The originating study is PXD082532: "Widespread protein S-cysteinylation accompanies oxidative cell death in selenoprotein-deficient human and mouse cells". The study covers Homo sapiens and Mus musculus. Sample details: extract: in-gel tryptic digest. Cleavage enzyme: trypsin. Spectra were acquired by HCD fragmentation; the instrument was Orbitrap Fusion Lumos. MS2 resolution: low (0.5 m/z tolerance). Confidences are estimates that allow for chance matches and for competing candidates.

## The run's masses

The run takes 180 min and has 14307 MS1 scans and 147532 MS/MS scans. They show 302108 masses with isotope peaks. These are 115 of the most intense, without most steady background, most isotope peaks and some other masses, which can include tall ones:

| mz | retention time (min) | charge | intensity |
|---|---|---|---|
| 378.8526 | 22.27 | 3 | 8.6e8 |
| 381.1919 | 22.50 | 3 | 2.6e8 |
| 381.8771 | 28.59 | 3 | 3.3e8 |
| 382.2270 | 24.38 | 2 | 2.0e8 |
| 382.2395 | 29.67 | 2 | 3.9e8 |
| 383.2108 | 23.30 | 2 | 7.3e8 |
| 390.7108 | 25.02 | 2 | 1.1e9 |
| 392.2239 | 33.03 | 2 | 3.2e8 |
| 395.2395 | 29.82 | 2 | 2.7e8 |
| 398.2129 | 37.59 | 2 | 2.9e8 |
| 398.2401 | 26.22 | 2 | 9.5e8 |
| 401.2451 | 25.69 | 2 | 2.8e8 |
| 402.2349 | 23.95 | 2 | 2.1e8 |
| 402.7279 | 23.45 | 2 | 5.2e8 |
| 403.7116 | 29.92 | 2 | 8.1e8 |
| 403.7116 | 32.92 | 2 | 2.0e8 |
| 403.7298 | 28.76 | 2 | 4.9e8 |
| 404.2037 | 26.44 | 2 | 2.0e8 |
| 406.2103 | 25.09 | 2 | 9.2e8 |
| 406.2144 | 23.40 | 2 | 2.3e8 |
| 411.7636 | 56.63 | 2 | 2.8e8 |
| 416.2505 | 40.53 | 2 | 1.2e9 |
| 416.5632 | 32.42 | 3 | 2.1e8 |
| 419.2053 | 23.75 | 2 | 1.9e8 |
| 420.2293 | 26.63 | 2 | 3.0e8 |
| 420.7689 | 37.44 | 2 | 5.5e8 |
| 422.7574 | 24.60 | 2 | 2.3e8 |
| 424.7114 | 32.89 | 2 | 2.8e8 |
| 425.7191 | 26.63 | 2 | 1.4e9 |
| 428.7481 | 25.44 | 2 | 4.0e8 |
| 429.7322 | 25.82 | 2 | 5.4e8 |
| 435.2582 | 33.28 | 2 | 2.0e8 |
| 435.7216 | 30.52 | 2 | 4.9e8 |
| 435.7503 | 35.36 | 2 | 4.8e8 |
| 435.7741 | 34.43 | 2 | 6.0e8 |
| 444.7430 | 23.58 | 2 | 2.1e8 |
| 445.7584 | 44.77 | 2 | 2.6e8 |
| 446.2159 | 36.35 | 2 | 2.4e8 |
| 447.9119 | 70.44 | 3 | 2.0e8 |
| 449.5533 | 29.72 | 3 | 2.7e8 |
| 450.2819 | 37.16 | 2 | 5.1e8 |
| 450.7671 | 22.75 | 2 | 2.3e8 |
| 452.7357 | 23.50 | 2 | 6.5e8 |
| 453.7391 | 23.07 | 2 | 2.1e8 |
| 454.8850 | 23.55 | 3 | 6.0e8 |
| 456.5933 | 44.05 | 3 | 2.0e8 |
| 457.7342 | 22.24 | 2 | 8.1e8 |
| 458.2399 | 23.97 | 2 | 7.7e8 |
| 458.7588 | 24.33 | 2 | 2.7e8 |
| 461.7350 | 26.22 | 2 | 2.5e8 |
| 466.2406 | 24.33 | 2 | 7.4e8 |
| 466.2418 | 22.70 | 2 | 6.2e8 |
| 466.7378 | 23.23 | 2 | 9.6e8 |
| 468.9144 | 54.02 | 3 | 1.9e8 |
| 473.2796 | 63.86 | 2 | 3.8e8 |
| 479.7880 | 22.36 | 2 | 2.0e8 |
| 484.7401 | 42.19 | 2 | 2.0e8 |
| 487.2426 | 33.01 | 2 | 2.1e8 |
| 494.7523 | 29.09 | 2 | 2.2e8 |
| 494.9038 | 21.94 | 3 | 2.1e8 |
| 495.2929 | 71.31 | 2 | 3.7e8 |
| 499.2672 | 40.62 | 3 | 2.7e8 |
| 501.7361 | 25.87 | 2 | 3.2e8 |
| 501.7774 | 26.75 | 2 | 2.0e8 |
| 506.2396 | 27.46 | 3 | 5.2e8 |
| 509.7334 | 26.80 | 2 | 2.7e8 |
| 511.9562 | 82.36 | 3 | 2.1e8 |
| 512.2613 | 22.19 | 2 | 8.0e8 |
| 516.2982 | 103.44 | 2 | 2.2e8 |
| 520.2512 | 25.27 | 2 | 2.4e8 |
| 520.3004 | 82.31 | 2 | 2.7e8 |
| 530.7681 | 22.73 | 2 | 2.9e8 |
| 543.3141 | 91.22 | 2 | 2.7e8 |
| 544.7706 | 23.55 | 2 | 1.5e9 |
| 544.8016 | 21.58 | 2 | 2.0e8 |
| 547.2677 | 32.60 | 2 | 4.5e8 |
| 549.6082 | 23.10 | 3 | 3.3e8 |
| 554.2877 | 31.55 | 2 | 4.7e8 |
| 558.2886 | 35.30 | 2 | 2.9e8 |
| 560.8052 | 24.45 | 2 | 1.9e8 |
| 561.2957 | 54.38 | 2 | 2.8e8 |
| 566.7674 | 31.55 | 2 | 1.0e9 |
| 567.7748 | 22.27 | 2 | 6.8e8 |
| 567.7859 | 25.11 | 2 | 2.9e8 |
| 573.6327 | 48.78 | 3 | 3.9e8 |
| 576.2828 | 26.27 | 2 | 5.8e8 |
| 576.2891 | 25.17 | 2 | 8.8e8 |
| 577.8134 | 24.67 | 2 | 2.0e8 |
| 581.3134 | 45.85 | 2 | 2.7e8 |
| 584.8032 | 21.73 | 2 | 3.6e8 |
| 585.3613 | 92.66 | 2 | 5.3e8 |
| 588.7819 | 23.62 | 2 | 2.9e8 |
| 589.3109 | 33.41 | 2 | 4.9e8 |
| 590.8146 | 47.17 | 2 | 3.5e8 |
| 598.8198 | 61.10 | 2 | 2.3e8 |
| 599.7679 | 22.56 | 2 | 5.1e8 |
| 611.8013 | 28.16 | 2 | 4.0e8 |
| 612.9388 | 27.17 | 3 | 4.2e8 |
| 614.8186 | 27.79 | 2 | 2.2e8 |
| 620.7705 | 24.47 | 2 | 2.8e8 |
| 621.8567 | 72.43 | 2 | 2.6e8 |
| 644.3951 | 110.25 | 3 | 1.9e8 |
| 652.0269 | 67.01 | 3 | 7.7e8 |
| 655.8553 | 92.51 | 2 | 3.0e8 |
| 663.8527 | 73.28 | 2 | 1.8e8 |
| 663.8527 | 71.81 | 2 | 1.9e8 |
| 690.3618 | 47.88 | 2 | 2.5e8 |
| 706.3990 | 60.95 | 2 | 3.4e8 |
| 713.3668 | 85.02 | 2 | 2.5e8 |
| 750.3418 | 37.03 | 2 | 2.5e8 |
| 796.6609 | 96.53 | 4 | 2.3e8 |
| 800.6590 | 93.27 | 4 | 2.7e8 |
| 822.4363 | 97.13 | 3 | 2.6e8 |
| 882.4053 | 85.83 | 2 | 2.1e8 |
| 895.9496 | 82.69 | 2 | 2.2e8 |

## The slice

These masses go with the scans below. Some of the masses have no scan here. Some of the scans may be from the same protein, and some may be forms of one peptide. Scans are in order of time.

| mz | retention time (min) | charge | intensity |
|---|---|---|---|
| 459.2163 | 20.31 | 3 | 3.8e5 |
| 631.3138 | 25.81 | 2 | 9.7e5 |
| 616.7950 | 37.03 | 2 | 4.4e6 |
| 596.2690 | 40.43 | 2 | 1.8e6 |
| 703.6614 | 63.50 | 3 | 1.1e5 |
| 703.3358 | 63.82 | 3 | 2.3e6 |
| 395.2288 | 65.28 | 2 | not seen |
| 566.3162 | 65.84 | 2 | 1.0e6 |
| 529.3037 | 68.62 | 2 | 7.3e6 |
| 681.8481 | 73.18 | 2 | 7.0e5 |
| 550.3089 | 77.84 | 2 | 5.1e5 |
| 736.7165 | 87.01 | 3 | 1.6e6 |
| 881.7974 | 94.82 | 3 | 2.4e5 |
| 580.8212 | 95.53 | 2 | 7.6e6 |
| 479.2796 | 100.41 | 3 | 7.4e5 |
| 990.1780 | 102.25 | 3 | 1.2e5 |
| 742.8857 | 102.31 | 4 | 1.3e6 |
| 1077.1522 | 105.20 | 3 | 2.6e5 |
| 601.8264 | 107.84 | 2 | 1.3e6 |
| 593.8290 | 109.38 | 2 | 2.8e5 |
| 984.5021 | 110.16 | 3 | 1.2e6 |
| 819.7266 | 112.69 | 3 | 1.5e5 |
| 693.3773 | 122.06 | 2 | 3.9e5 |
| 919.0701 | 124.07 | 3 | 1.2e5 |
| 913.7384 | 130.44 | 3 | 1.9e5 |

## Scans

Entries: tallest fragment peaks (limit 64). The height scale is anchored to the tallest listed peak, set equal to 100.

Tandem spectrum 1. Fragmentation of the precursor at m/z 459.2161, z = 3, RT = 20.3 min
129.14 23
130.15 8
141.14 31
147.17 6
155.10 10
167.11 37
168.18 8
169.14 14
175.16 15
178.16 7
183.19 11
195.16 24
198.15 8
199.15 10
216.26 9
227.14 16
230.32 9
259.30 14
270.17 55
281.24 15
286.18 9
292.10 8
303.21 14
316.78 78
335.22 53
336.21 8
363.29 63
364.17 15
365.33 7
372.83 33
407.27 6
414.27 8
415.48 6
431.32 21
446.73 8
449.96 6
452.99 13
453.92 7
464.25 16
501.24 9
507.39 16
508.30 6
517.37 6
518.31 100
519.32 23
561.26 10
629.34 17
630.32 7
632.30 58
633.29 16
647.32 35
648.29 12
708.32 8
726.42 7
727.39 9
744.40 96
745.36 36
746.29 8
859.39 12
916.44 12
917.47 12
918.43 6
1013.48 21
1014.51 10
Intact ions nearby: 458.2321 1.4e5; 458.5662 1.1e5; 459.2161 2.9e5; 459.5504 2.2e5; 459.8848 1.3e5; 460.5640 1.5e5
Plausible peptides:
* (+26)-AAGHPGDPESQQR: 90%
Source protein: Talin-1 (TLN1, Q9Y490, Homo sapiens)
Fragment matches: 141.14 is a2, 169.14 is b2, 175.16 is y1, 198.15 is a3, 216.26 is y3^2+, 259.30 is b6^2+, 286.18 is y2-NH3, 303.21 is y2, 316.78 is b7^2+, 335.22 is a4, 363.29 is b4, 364.17 is b4 isotope, 372.83 is y6^2+, 414.27 is y3-NH3, 431.32 is y3, 449.96 is y8-H2O^2+, 464.25 is b10-H2O^2+, 501.24 is y4-NH3, 507.39 is y9^2+, 517.37 is b6, 518.31 is y4, 519.32 is y4 isotope, 629.34 is y5-H2O, 632.30 is b7, 633.29 is b7 isotope, 647.32 is y5, 648.29 is y5 isotope, 726.42 is y6-H2O, 727.39 is y6-NH3, 744.40 is y6, 745.36 is y6 isotope, 859.39 is y7, 916.44 is y8, 1013.48 is y9, 1014.51 is y9 isotope

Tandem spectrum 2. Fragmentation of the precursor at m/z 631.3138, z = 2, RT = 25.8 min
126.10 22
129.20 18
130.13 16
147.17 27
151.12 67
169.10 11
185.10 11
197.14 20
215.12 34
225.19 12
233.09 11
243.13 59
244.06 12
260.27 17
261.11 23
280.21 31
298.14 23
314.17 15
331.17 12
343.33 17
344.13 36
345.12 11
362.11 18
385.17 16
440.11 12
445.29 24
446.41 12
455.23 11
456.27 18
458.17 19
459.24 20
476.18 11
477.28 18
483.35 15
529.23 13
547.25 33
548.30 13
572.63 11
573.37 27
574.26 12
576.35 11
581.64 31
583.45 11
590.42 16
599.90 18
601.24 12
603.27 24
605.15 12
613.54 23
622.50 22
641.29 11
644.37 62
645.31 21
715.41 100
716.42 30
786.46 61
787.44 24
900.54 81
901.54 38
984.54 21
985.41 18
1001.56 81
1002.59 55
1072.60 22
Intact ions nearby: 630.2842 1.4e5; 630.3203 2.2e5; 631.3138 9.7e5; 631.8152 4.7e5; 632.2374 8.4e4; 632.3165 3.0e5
Plausible peptides:
* (ac)-M(ox)ATNAAAQNAIK: 80%
* something else: 20%
Source protein: Talin-1 (TLN1, Q9Y490, Homo sapiens), if the peptide is right
Fragment matches: 129.20 is y1-H2O, 147.17 is y1, 233.09 is a2, 243.13 is b2-H2O, 260.27 is y2, 261.11 is b2, 331.17 is y3, 344.13 is b3-H2O, 362.11 is b3, 445.29 is y4, 458.17 is b4-H2O, 459.24 is b4-NH3, 476.18 is b4, 529.23 is b5-H2O, 547.25 is b5, 548.30 is b5 isotope, 573.37 is y5, 574.26 is y5 isotope, 601.24 is b6-NH3, 622.50 is prec-H2O^2+, 644.37 is y6, 645.31 is y6 isotope, 715.41 is y7, 716.42 is y7 isotope, 786.46 is y8, 787.44 is y8 isotope, 900.54 is y9, 901.54 is y9 isotope, 984.54 is y10-NH3 or b10-H2O, 1001.56 is y10, 1002.59 is y10 isotope, 1072.60 is y11

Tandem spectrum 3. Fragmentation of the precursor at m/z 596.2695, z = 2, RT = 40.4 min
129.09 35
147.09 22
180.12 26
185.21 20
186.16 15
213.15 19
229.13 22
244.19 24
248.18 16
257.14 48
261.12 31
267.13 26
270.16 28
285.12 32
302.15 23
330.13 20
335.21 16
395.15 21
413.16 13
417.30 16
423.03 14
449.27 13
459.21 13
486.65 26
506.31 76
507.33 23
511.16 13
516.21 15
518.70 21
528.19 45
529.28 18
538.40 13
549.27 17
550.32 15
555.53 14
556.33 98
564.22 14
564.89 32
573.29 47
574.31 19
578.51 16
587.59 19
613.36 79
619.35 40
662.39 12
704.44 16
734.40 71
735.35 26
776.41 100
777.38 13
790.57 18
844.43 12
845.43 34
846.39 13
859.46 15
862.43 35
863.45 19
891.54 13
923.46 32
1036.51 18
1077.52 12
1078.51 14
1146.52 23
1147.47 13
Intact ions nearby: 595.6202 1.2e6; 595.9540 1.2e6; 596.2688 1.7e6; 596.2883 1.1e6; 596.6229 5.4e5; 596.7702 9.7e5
Plausible peptides:
* C(nem)TQDLGNSTK: 99%
Source protein: Talin-1 (TLN1, Q9Y490, Homo sapiens)
Fragment matches: 129.09 is y1-H2O, 147.09 is y1, 248.18 is y2, 302.15 is a2, 330.13 is b2, 335.21 is y3, 449.27 is y4, 506.31 is y5, 507.33 is y5 isotope, 573.29 is b4, 574.31 is b4 isotope, 587.59 is prec-H2O^2+, 619.35 is y6, 734.40 is y7, 735.35 is y7 isotope, 844.43 is y8-H2O, 845.43 is y8-NH3, 846.39 is y8-NH3 isotope, 862.43 is y8, 863.45 is y8 isotope

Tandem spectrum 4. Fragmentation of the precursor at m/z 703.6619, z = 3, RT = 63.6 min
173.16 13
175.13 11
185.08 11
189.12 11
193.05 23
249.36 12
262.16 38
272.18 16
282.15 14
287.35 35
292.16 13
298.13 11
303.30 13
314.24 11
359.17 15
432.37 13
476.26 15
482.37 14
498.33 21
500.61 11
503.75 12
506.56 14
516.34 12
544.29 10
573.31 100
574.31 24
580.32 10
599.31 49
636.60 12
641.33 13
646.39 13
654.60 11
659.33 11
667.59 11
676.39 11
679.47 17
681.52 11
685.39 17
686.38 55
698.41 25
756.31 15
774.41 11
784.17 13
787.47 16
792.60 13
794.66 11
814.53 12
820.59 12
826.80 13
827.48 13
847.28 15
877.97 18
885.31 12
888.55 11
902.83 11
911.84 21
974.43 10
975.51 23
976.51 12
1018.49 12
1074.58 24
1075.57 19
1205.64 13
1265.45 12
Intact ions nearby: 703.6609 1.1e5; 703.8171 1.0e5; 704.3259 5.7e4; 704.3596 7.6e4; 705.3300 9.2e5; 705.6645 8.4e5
Plausible peptides:
* YQPLASTASDN(deam)DFVTPEPR: 75%
* something else: 25%
Source protein: Condensin complex subunit 1 (NCAPD2, Q15021, Homo sapiens), if the peptide is right
Fragment matches: 175.13 is y1, 272.18 is y2, 287.35 is b5^2+, 292.16 is b2, 498.33 is y4, 573.31 is b5, 574.31 is b5 isotope, 599.31 is y5, 698.41 is y6, 756.31 is b14^2+, 827.48 is y7-H2O

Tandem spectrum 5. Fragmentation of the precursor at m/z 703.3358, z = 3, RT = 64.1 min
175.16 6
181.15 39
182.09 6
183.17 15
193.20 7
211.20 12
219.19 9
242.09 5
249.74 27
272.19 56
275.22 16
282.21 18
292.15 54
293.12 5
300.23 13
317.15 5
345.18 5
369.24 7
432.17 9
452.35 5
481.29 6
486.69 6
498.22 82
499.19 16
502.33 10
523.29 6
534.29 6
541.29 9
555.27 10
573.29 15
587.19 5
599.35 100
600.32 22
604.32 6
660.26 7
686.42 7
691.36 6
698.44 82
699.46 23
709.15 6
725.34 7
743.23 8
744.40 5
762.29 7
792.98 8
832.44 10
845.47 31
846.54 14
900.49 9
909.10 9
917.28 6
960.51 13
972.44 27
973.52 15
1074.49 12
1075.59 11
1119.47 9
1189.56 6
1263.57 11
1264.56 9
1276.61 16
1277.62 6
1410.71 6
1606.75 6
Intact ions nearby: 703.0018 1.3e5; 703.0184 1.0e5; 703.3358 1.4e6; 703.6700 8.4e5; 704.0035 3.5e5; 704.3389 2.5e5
Plausible peptides:
* YQPLASTASDNDFVTPEPR: 99%
Source protein: Condensin complex subunit 1 (NCAPD2, Q15021, Homo sapiens)
Fragment matches: 175.16 is y1, 249.74 is y4^2+, 272.19 is y2, 275.22 is b2-NH3, 292.15 is b2, 300.23 is y5^2+, 498.22 is y4, 499.19 is y4 isotope, 502.33 is b4, 555.27 is b5-H2O, 573.29 is b5, 599.35 is y5, 600.32 is y5 isotope, 660.26 is b6, 698.44 is y6, 699.46 is y6 isotope, 832.44 is b8, 845.47 is y7, 846.54 is y7 isotope, 909.10 is y17^2+, 960.51 is y8, 1074.49 is y9, 1189.56 is y10, 1263.57 is b12, 1264.56 is b12 isotope, 1276.61 is y11, 1277.62 is y11 isotope, 1410.71 is b13, 1606.75 is y15

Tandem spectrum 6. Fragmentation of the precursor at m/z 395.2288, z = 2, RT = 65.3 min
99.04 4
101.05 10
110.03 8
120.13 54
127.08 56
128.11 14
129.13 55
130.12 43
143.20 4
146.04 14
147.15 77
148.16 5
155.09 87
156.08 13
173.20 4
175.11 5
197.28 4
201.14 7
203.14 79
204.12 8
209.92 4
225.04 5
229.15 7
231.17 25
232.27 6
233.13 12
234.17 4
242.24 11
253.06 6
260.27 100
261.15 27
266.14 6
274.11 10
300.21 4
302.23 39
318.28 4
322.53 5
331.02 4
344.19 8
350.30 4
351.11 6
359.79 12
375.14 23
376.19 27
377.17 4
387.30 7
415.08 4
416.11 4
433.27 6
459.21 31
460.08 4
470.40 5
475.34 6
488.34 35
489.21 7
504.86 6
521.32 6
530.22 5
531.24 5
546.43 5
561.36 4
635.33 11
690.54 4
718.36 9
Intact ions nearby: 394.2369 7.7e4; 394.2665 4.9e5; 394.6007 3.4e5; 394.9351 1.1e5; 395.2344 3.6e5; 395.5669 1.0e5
Plausible peptides: unassigned

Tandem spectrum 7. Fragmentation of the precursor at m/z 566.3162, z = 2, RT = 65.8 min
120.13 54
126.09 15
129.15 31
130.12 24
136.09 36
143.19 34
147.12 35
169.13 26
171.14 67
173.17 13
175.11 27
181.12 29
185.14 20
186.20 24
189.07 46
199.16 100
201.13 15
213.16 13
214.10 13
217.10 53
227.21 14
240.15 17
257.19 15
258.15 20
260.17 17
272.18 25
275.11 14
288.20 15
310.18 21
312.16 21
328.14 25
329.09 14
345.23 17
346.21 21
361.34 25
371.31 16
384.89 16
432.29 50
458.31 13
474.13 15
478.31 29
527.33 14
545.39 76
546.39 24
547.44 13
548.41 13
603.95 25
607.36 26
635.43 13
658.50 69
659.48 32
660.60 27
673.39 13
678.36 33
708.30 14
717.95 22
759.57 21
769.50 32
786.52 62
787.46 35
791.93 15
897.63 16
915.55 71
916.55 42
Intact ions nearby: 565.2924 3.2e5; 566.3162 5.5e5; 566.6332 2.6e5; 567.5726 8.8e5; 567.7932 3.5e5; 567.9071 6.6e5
Plausible peptides:
* (ac)-SSEQILATLK: 85%
* something else: 15%
Source protein: Pre-mRNA-processing factor 19 (PRPF19, Q9UMS4, Homo sapiens)
Fragment matches: 129.15 is y1-H2O, 147.12 is y1, 189.07 is a2, 199.16 is b2-H2O, 217.10 is b2, 260.17 is y2, 328.14 is b3-H2O, 346.21 is b3, 361.34 is y3, 432.29 is y4, 458.31 is y8^2+, 474.13 is b4, 527.33 is y5-H2O, 545.39 is y5, 546.39 is y5 isotope, 658.50 is y6, 659.48 is y6 isotope, 786.52 is y7, 787.46 is y7 isotope, 915.55 is y8, 916.55 is y8 isotope

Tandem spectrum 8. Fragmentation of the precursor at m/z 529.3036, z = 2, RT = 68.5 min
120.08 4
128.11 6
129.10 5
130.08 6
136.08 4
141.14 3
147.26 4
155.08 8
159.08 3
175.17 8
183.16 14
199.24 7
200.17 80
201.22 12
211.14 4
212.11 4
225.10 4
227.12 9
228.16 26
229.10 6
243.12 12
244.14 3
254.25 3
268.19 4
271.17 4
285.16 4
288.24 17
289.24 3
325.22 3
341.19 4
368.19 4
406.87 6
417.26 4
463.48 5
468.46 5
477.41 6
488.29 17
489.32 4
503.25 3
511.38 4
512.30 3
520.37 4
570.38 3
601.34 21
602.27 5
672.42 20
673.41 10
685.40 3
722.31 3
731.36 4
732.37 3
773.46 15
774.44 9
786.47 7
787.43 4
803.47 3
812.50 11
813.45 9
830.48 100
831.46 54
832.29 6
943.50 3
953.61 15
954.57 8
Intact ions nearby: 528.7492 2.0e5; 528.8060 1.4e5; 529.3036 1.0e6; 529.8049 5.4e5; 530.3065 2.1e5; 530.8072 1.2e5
Plausible peptides:
* NLGTALAELR: 99%
Source protein: Talin-1 (TLN1, Q9Y490, Homo sapiens)
Fragment matches: 175.17 is y1, 200.17 is a2, 211.14 is b2-NH3, 228.16 is b2, 268.19 is b3-NH3, 271.17 is y2-NH3, 285.16 is b3, 288.24 is y2, 368.19 is b4-H2O, 417.26 is y3, 488.29 is y4, 489.32 is y4 isotope, 570.38 is b6, 601.34 is y5, 602.27 is y5 isotope, 672.42 is y6, 673.41 is y6 isotope, 773.46 is y7, 774.44 is y7 isotope, 812.50 is y8-H2O, 830.48 is y8, 831.46 is y8 isotope, 943.50 is y9

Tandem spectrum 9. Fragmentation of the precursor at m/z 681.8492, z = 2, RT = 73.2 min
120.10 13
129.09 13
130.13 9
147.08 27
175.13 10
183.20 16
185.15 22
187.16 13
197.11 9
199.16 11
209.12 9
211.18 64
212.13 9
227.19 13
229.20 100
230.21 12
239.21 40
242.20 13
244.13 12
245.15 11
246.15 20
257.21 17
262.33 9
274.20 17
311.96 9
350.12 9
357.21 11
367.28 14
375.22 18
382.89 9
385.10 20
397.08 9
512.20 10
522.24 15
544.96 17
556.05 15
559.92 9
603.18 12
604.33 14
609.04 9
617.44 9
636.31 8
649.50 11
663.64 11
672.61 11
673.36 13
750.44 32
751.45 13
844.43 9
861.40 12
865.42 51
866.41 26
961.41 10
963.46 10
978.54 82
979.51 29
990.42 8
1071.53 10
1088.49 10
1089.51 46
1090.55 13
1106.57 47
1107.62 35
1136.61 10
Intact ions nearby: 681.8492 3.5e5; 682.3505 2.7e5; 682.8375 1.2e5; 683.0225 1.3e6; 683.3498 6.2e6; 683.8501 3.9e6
Plausible peptides:
* (ac)-TLQLDNNFEVK: 80%
* something else: 20%
Source protein: Pre-mRNA-processing factor 19 (PRPF19, Q9UMS4, Homo sapiens), if the peptide is right
Fragment matches: 120.10 is immonium F, 129.09 is y1-H2O, 147.08 is y1, 229.20 is a2, 239.21 is b2-H2O, 246.15 is y2, 257.21 is b2, 357.21 is a3 or y3-H2O, 367.28 is b3-H2O, 375.22 is y3, 385.10 is b3, 522.24 is y4, 636.31 is y5, 750.44 is y6, 751.45 is y6 isotope, 865.42 is y7, 866.41 is y7 isotope, 978.54 is y8, 979.51 is y8 isotope, 1089.51 is y9-NH3 or a9, 1106.57 is y9, 1107.62 is y9 isotope

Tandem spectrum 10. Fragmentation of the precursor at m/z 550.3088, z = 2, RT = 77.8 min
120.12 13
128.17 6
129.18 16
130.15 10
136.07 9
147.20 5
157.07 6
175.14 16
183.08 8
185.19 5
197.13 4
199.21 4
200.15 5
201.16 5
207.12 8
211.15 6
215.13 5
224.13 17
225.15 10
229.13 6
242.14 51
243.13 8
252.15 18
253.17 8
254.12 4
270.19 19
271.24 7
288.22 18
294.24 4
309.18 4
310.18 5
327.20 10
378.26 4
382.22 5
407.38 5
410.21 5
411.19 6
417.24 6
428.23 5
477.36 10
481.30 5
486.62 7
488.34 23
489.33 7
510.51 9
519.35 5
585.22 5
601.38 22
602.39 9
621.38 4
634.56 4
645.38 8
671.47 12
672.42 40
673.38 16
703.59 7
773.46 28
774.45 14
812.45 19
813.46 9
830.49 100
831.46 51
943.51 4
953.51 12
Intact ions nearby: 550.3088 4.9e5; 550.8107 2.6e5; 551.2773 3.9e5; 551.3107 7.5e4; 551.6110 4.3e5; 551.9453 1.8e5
Against scan 8, this peptide measures about 42.01 Da heavier. The peaks in common include scan 8's y2, y3, y4, y5, y6, y7, y8 and y9. Moved by the same mass: that scan's b2 to 270.19, b3 to 327.20.
Plausible peptides:
* (ac)-NLGTALAELR: 80%
* something else: 20%
Source protein: Talin-1 (TLN1, Q9Y490, Homo sapiens), if the peptide is right
Fragment matches: 129.18 is a1, 157.07 is b1, 175.14 is y1, 242.14 is a2, 252.15 is b2-H2O, 270.19 is b2, 288.22 is y2, 309.18 is b3-H2O, 310.18 is b3-NH3, 327.20 is b3, 410.21 is b4-H2O, 411.19 is b4-NH3, 417.24 is y3, 428.23 is b4, 481.30 is b5-H2O, 488.34 is y4, 489.33 is y4 isotope, 601.38 is y5, 602.39 is y5 isotope, 672.42 is y6, 673.38 is y6 isotope, 773.46 is y7, 774.45 is y7 isotope, 812.45 is b8, 830.49 is y8, 831.46 is y8 isotope, 943.51 is y9

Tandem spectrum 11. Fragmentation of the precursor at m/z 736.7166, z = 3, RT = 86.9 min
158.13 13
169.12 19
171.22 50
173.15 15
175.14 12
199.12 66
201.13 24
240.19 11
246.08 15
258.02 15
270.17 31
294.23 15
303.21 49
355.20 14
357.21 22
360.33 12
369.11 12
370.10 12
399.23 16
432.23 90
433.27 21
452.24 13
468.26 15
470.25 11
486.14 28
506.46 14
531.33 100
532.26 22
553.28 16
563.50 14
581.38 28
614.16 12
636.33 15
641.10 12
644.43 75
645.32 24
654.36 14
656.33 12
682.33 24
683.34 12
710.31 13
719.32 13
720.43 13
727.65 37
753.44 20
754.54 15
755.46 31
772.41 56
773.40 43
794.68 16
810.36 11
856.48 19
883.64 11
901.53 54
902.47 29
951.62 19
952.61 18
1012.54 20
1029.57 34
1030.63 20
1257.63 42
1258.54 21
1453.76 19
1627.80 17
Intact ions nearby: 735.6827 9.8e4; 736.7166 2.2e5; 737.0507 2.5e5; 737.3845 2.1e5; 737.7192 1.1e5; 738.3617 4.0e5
Plausible peptides:
* VVAPTISSPVC(nem)QEQLVEAGR: 99%
Source protein: Talin-1 (TLN1, Q9Y490, Homo sapiens)
Fragment matches: 158.13 is y1-NH3, 171.22 is a2, 175.14 is y1, 199.12 is b2, 270.17 is b3, 303.21 is y3, 432.23 is y4, 433.27 is y4 isotope, 468.26 is b5, 531.33 is y5, 532.26 is y5 isotope, 581.38 is b6, 644.43 is y6, 645.32 is y6 isotope, 654.36 is b12^2+, 727.65 is y12^2+, 755.46 is b8, 772.41 is y7, 901.53 is y8, 902.47 is y8 isotope, 951.62 is b10, 1012.54 is y9-NH3, 1029.57 is y9, 1030.63 is y9 isotope, 1257.63 is y10, 1258.54 is y10 isotope, 1453.76 is y12, 1627.80 is y14

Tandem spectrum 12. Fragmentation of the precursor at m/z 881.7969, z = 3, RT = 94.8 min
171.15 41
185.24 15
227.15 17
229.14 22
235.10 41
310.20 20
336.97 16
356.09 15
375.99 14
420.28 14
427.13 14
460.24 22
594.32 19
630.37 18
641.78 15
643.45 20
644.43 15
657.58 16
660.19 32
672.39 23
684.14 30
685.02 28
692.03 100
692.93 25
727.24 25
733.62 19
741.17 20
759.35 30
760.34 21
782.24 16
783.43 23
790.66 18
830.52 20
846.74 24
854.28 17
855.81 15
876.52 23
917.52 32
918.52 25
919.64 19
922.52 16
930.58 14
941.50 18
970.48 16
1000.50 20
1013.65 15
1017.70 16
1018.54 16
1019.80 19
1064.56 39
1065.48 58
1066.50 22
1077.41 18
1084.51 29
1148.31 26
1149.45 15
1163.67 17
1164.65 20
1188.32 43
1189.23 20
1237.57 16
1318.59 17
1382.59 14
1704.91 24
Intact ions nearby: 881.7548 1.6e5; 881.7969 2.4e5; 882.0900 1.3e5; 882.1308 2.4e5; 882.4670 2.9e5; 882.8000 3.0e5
Plausible peptides:
* (ac)-KVTSVVFHPSQDLVFSASPDATIR: 35%
* something else: 65%
Source protein: Pre-mRNA-processing factor 19 (PRPF19, Q9UMS4, Homo sapiens), if the peptide is right
Fragment matches: 171.15 is b1, 336.97 is y6^2+, 460.24 is y4, 672.39 is y6, 741.17 is b13^2+, 759.35 is y7, 790.66 is b14^2+, 830.52 is y8, 917.52 is y9, 922.52 is b8-H2O, 1064.56 is y10, 1163.67 is y11, 1237.57 is y23^2+

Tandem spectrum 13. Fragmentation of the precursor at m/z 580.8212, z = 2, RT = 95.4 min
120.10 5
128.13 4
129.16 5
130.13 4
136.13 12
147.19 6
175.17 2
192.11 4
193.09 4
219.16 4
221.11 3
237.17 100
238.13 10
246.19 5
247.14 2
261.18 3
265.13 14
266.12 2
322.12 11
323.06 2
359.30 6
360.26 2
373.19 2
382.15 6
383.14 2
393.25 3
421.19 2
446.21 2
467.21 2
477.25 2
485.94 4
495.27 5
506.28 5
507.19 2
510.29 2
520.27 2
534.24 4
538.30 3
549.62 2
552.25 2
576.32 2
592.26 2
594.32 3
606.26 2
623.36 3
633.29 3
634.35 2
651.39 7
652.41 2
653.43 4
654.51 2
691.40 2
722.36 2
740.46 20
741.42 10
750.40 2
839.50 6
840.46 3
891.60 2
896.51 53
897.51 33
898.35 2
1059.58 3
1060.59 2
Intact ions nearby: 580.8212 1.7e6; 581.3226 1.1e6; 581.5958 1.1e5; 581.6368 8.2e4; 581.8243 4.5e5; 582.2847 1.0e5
Plausible peptides:
* TYGVSFFLVK: 99%
Source protein: Talin-1 (TLN1, Q9Y490, Homo sapiens) (or a close relative)
Fragment matches: 120.10 is immonium F, 129.16 is y1-H2O, 136.13 is immonium Y, 147.19 is y1, 237.17 is a2, 246.19 is y2, 265.13 is b2, 322.12 is b3, 359.30 is y3, 360.26 is y3 isotope, 393.25 is a4, 421.19 is b4, 506.28 is y4, 507.19 is y4 isotope, 653.43 is y5, 654.51 is y5 isotope, 722.36 is y6-H2O, 740.46 is y6, 741.42 is y6 isotope, 839.50 is y7, 840.46 is y7 isotope, 896.51 is y8, 897.51 is y8 isotope, 1059.58 is y9, 1060.59 is y9 isotope

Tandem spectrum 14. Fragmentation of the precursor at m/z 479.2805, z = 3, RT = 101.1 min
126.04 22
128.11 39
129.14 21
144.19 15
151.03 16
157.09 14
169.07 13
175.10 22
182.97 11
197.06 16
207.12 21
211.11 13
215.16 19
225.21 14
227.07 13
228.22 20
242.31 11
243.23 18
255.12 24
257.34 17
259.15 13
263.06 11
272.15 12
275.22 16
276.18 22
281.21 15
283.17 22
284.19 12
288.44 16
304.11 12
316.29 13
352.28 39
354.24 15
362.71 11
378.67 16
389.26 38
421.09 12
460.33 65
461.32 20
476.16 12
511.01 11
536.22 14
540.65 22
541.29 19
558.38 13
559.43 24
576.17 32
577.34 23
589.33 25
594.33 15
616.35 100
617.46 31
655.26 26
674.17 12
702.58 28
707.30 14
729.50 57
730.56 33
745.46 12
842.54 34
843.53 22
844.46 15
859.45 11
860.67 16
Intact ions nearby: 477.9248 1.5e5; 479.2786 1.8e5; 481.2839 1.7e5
Plausible peptides:
* (ac)-EAITHLLGVALTR: 75%
* something else: 25%
Source protein: Condensin complex subunit 1 (NCAPD2, Q15021, Homo sapiens), if the peptide is right
Fragment matches: 157.09 is y1-H2O, 175.10 is y1, 259.15 is y2-NH3, 276.18 is y2, 354.24 is b6^2+, 389.26 is y3, 460.33 is y4, 461.32 is y4 isotope, 541.29 is y10^2+ or y5-H2O, 559.43 is y5, 594.33 is b5, 616.35 is y6, 617.46 is y6 isotope, 707.30 is b6, 729.50 is y7, 730.56 is y7 isotope, 842.54 is y8, 843.53 is y8 isotope, 859.45 is b8-H2O

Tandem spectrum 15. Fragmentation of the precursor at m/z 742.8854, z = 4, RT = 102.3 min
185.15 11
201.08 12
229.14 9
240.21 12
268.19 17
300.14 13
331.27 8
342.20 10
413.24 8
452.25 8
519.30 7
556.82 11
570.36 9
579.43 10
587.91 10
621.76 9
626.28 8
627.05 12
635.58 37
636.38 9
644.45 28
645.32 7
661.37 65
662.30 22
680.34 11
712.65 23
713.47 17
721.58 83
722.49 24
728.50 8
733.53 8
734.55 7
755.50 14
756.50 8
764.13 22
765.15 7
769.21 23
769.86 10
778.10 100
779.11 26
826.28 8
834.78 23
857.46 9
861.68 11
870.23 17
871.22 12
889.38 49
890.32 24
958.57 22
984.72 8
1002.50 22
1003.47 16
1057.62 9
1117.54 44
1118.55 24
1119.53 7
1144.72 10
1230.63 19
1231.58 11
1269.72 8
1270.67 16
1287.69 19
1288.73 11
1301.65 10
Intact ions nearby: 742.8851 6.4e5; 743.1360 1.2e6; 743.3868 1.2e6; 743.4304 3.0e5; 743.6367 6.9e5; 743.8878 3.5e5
Plausible peptides:
* QVASHVGLHSASIPGILALDLC(nem)PSDTNK: 90%
Source protein: Pre-mRNA-processing factor 19 (PRPF19, Q9UMS4, Homo sapiens)
Fragment matches: 331.27 is y6^2+, 519.30 is b16^3+, 587.91 is b12^2+, 635.58 is b13-H2O^2+, 644.45 is b13^2+, 661.37 is y6, 662.30 is y6 isotope, 712.65 is b15-H2O^2+, 721.58 is b15^2+, 769.21 is b16-H2O^2+, 778.10 is b16^2+, 834.78 is b17^2+, 870.23 is b18^2+, 889.38 is y7, 890.32 is y7 isotope, 1002.50 is y8, 1003.47 is y8 isotope, 1117.54 is y9, 1118.55 is y9 isotope, 1230.63 is y10, 1231.58 is y10 isotope, 1269.72 is b13-H2O, 1270.67 is b13-NH3, 1287.69 is b13, 1288.73 is b13 isotope, 1301.65 is y11

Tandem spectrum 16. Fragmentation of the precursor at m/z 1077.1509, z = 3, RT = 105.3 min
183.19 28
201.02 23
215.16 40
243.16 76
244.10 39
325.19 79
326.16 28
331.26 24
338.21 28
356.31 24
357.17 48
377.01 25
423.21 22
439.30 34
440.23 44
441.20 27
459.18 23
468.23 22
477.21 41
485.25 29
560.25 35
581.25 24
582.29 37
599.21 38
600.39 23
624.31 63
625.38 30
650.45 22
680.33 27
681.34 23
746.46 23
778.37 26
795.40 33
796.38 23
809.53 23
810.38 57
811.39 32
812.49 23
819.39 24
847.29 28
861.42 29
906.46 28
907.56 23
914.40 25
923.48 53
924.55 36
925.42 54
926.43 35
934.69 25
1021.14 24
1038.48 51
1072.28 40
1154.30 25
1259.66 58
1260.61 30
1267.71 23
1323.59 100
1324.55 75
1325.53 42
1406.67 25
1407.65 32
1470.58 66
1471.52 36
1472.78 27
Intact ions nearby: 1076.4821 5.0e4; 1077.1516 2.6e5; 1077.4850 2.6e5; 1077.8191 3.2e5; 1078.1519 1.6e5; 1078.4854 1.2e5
Plausible peptides:
* ELLENPVQPINDM(ox)SYFGC(nem)LDSVM(ox)ENSK: 99%
Source protein: Talin-1 (TLN1, Q9Y490, Homo sapiens)
Fragment matches: 215.16 is a2, 243.16 is b2, 331.26 is y3-NH3, 338.21 is b3-H2O, 356.31 is b3, 459.18 is y4-H2O, 477.21 is y4, 485.25 is b4, 581.25 is b5-H2O, 582.29 is b5-NH3, 599.21 is b5, 624.31 is y5, 625.38 is y5 isotope, 746.46 is b13-H2O^2+, 778.37 is b7-NH3, 795.40 is b7, 810.38 is y7, 811.39 is y7 isotope, 906.46 is b8-NH3, 923.48 is b8, 924.55 is b8 isotope, 925.42 is y8, 926.43 is y8 isotope, 934.69 is y15^2+, 1038.48 is y9, 1154.30 is y19^2+, 1267.71 is y21^2+, 1323.59 is y11, 1324.55 is y11 isotope, 1470.58 is y12, 1471.52 is y12 isotope

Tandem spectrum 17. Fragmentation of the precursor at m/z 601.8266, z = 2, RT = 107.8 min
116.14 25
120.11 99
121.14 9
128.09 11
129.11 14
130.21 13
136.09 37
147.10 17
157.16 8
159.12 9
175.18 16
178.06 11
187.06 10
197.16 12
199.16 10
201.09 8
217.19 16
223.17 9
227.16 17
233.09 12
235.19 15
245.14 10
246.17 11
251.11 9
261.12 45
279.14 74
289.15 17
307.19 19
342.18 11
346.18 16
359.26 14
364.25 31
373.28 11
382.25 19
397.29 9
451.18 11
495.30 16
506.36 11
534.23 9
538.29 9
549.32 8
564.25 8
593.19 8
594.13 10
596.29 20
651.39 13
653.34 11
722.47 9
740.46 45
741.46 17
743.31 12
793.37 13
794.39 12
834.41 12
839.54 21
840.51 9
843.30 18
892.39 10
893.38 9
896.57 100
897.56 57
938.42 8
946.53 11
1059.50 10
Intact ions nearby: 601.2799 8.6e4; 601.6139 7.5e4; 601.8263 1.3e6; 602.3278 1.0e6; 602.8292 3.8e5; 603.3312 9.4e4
Against scan 13, the neutral mass is about 42.01 Da heavier. Recurring here: that scan's y2, y3, y4, y5, y6, y7, y8 and y9. Shifted by that mass: that scan's b2 to 307.19, b3 to 364.25.
Plausible peptides:
* (ac)-TYGVSFFLVK: 80%
* something else: 20%
Source protein: Talin-1 (TLN1, Q9Y490, Homo sapiens) (or a close relative), if the peptide is right
Fragment matches: 116.14 is a1, 120.11 is immonium F, 129.11 is y1-H2O, 136.09 is immonium Y, 147.10 is y1, 246.17 is y2, 279.14 is a2, 289.15 is b2-H2O, 307.19 is b2, 346.18 is b3-H2O, 359.26 is y3, 364.25 is b3, 506.36 is y4, 653.34 is y5, 722.47 is y6-H2O, 740.46 is y6, 741.46 is y6 isotope, 839.54 is y7, 840.51 is y7 isotope, 896.57 is y8, 897.56 is y8 isotope, 1059.50 is y9

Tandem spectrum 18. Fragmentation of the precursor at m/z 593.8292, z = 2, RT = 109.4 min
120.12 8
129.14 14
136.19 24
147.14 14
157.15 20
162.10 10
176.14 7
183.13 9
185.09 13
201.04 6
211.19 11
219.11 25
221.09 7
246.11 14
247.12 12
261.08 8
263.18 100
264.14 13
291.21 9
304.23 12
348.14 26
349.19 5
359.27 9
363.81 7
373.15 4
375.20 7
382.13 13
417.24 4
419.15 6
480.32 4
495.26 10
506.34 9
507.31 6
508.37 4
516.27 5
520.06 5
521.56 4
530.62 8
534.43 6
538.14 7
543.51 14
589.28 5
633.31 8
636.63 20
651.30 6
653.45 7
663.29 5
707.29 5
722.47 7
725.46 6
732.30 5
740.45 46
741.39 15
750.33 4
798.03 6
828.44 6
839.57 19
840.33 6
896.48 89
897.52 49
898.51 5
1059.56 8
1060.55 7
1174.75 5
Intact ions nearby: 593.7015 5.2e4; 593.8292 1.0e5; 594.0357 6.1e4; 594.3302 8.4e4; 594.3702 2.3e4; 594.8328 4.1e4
Against scan 13, the neutral mass is about 26.02 Da heavier. The peaks in common include that scan's y2, y3, y4, y5, y6, y7, y8 and y9. Shifted by that mass: that scan's b2 to 291.21, b3 to 348.14.
Plausible peptides:
* (+26)-TYGVSFFLVK: 85%
* something else: 15%
Source protein: Talin-1 (TLN1, Q9Y490, Homo sapiens) (or a close relative)
Fragment matches: 120.12 is immonium F, 129.14 is y1-H2O, 136.19 is immonium Y, 147.14 is y1, 246.11 is y2, 263.18 is a2, 291.21 is b2, 348.14 is b3, 359.27 is y3, 419.15 is a4, 506.34 is y4, 516.27 is b5-H2O, 653.45 is y5, 663.29 is b6-H2O, 722.47 is y6-H2O, 740.45 is y6, 741.39 is y6 isotope, 828.44 is b7, 839.57 is y7, 896.48 is y8, 897.52 is y8 isotope, 1059.56 is y9

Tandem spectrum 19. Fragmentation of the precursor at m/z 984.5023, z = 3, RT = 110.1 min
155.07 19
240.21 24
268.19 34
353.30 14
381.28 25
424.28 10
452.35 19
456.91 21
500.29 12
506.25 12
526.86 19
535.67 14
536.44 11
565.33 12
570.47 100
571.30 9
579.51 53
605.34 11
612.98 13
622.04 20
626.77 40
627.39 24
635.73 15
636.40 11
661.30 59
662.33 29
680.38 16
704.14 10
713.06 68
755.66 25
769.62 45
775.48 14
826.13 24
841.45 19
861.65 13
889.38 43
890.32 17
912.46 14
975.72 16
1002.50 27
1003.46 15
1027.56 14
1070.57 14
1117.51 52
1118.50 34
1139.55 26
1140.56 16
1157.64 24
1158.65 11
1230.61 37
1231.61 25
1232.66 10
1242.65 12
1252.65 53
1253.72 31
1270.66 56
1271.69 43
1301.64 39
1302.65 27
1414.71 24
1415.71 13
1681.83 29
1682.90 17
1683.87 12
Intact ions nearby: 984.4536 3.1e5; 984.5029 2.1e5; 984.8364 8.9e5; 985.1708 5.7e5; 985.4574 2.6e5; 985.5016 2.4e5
Relative to scan 15, the neutral mass is about 17.03 Da lighter. Recurring here: scan 15's y6, y7, y8, y9, y10 and y11. Shifted by that mass, divided by the ion's charge: scan 15's b12^2+ to 579.51, b13 to 1270.66, b15^2+ to 713.06, b16^2+ to 769.62, b17^2+ to 826.13.
Plausible peptides:
* (pyro)-QVASHVGLHSASIPGILALDLC(nem)PSDTNK: 99%
Source protein: Pre-mRNA-processing factor 19 (PRPF19, Q9UMS4, Homo sapiens)
Fragment matches: 456.91 is b9^2+ or b14^3+, 500.29 is b10^2+, 506.25 is b5, 579.51 is b12^2+, 605.34 is b6, 661.30 is y6, 713.06 is b15^2+, 769.62 is b16^2+, 775.48 is b8, 826.13 is b17^2+, 841.45 is y15^2+, 861.65 is b18^2+, 889.38 is y7, 890.32 is y7 isotope, 912.46 is b9, 975.72 is b20^2+, 1002.50 is y8, 1003.46 is y8 isotope, 1070.57 is b11, 1117.51 is y9, 1118.50 is y9 isotope, 1139.55 is b12-H2O, 1157.64 is b12, 1158.65 is b12 isotope, 1230.61 is y10, 1231.61 is y10 isotope, 1242.65 is a13, 1252.65 is b13-H2O, 1253.72 is b13-H2O isotope, 1270.66 is b13, 1271.69 is b13 isotope, 1301.64 is y11, 1302.65 is y11 isotope, 1414.71 is y12, 1415.71 is y12 isotope, 1681.83 is y15, 1682.90 is y15 isotope

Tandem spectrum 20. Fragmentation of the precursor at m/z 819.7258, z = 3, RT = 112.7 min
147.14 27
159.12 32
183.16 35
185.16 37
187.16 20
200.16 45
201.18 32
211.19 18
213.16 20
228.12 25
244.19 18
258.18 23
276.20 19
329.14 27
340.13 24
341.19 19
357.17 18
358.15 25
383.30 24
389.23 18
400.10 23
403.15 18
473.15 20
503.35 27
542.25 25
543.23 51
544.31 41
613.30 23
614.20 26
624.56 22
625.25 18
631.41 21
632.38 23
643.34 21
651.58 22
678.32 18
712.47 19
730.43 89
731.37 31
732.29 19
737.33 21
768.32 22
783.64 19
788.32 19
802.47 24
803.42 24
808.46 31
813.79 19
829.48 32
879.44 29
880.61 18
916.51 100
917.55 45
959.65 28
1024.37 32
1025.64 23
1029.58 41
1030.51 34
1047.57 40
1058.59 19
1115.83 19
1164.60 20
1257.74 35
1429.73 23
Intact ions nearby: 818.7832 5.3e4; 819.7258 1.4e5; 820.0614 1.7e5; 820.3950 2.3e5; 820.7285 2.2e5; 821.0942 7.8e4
Plausible peptides:
* AQEAC(nem)GPLEMDSALSVVQNLEK: 99%
Source protein: Talin-1 (TLN1, Q9Y490, Homo sapiens)
Fragment matches: 147.14 is y1, 200.16 is b2, 258.18 is y2-H2O, 276.20 is y2, 329.14 is b3, 389.23 is y3, 400.10 is b4, 503.35 is y4, 613.30 is y5-H2O, 631.41 is y5, 712.47 is y6-H2O, 730.43 is y6, 731.37 is y6 isotope, 813.79 is prec-H2O^3+, 829.48 is y7, 916.51 is y8, 917.55 is y8 isotope, 1024.37 is b9, 1029.58 is y9

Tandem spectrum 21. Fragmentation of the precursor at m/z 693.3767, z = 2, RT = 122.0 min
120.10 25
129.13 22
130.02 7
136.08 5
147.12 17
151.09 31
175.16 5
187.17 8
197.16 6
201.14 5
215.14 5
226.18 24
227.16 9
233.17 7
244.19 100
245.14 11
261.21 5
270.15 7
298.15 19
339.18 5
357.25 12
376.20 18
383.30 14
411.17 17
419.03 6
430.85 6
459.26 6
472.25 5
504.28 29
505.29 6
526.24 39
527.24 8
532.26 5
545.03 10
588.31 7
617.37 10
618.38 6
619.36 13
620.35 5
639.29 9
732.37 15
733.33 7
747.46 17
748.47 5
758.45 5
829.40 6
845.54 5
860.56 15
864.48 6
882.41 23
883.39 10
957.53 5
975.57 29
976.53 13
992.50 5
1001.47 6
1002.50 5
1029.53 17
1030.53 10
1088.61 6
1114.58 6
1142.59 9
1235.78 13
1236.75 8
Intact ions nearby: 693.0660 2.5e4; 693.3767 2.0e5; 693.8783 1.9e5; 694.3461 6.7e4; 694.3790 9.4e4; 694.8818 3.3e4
Plausible peptides: unassigned

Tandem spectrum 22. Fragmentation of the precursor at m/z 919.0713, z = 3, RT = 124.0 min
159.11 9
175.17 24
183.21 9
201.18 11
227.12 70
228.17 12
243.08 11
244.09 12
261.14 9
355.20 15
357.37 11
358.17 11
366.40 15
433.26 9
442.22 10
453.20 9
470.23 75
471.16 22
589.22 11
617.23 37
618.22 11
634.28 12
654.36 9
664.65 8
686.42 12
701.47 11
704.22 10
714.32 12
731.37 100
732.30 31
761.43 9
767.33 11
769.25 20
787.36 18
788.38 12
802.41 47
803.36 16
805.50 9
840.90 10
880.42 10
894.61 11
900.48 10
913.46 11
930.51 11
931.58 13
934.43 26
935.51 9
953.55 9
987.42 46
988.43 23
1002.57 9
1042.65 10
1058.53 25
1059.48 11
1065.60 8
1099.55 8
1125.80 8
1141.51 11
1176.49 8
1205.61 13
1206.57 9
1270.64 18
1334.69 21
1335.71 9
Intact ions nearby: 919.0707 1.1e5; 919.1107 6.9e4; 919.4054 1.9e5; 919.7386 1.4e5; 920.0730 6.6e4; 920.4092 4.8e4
Plausible peptides: no peptide assigned

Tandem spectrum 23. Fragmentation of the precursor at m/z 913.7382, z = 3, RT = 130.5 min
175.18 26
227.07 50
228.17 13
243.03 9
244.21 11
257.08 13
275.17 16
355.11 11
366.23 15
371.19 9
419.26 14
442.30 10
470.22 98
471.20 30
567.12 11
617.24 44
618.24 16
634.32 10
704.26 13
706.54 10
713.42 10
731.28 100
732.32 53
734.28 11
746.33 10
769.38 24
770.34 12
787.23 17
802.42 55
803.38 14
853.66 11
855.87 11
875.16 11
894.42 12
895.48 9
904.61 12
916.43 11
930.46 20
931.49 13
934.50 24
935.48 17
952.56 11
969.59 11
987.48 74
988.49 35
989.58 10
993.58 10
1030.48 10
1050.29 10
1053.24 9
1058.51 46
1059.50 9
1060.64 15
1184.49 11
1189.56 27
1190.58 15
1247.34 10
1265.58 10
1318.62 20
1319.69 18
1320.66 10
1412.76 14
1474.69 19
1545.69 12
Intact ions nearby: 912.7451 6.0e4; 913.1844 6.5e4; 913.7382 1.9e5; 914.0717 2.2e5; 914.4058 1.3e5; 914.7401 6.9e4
Plausible peptides: no peptide assigned

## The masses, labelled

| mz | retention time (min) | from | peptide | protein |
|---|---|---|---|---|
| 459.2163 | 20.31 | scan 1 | (+26)-AAGHPGDPESQQR | TLN1 |
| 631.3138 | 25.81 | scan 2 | (ac)-M(ox)ATNAAAQNAIK (uncertain) | TLN1, if the peptide is right |
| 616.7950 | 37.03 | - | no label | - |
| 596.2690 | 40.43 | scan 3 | C(nem)TQDLGNSTK | TLN1 |
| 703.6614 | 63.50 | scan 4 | YQPLASTASDN(deam)DFVTPEPR (uncertain) | NCAPD2, if the peptide is right |
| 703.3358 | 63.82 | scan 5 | YQPLASTASDNDFVTPEPR | NCAPD2 |
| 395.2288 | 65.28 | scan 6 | no label | - |
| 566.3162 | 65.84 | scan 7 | (ac)-SSEQILATLK | PRPF19 |
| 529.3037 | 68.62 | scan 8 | NLGTALAELR | TLN1 |
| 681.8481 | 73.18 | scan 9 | (ac)-TLQLDNNFEVK (uncertain) | PRPF19, if the peptide is right |
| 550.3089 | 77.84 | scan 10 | (ac)-NLGTALAELR (uncertain) | TLN1, if the peptide is right |
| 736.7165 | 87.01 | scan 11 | VVAPTISSPVC(nem)QEQLVEAGR | TLN1 |
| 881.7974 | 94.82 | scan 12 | (ac)-KVTSVVFHPSQDLVFSASPDATIR (only a guess) | PRPF19, if the peptide is right |
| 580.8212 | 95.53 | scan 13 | TYGVSFFLVK | TLN1 (or a close relative) |
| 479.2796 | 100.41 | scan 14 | (ac)-EAITHLLGVALTR (uncertain) | NCAPD2, if the peptide is right |
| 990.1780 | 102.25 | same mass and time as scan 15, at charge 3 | QVASHVGLHSASIPGILALDLC(nem)PSDTNK | PRPF19 |
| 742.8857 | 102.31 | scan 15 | QVASHVGLHSASIPGILALDLC(nem)PSDTNK | PRPF19 |
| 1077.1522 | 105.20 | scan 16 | ELLENPVQPINDM(ox)SYFGC(nem)LDSVM(ox)ENSK | TLN1 |
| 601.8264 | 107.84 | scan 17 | (ac)-TYGVSFFLVK (uncertain) | TLN1 (or a close relative), if the peptide is right |
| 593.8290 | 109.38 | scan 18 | (+26)-TYGVSFFLVK | TLN1 (or a close relative) |
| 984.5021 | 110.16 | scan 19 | (pyro)-QVASHVGLHSASIPGILALDLC(nem)PSDTNK | PRPF19 |
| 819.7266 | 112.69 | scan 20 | AQEAC(nem)GPLEMDSALSVVQNLEK | TLN1 |
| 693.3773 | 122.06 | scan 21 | no label | - |
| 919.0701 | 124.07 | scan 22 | no label | - |
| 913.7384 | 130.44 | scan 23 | no label | - |

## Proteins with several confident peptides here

- Scans 1, 3, 8, 11, 13, 16, 18 and 20: 7 peptides of Talin-1 (TLN1, Q9Y490, Homo sapiens). These scans cover residues 307-316, 722-741, 1026-1035, 1041-1062, 1087-1096, 1172-1184 and 1375-1401 of its 2541 residues. 1 of the peptides could also come from a close relative. Scans 2, 10 and 17 may belong here too.
- Scans 7, 15 and 19: 2 peptides of Pre-mRNA-processing factor 19 (PRPF19, Q9UMS4, Homo sapiens). These scans cover residues 209-236 and 252-261 of its 504 residues. Scans 9 and 12 may belong here too.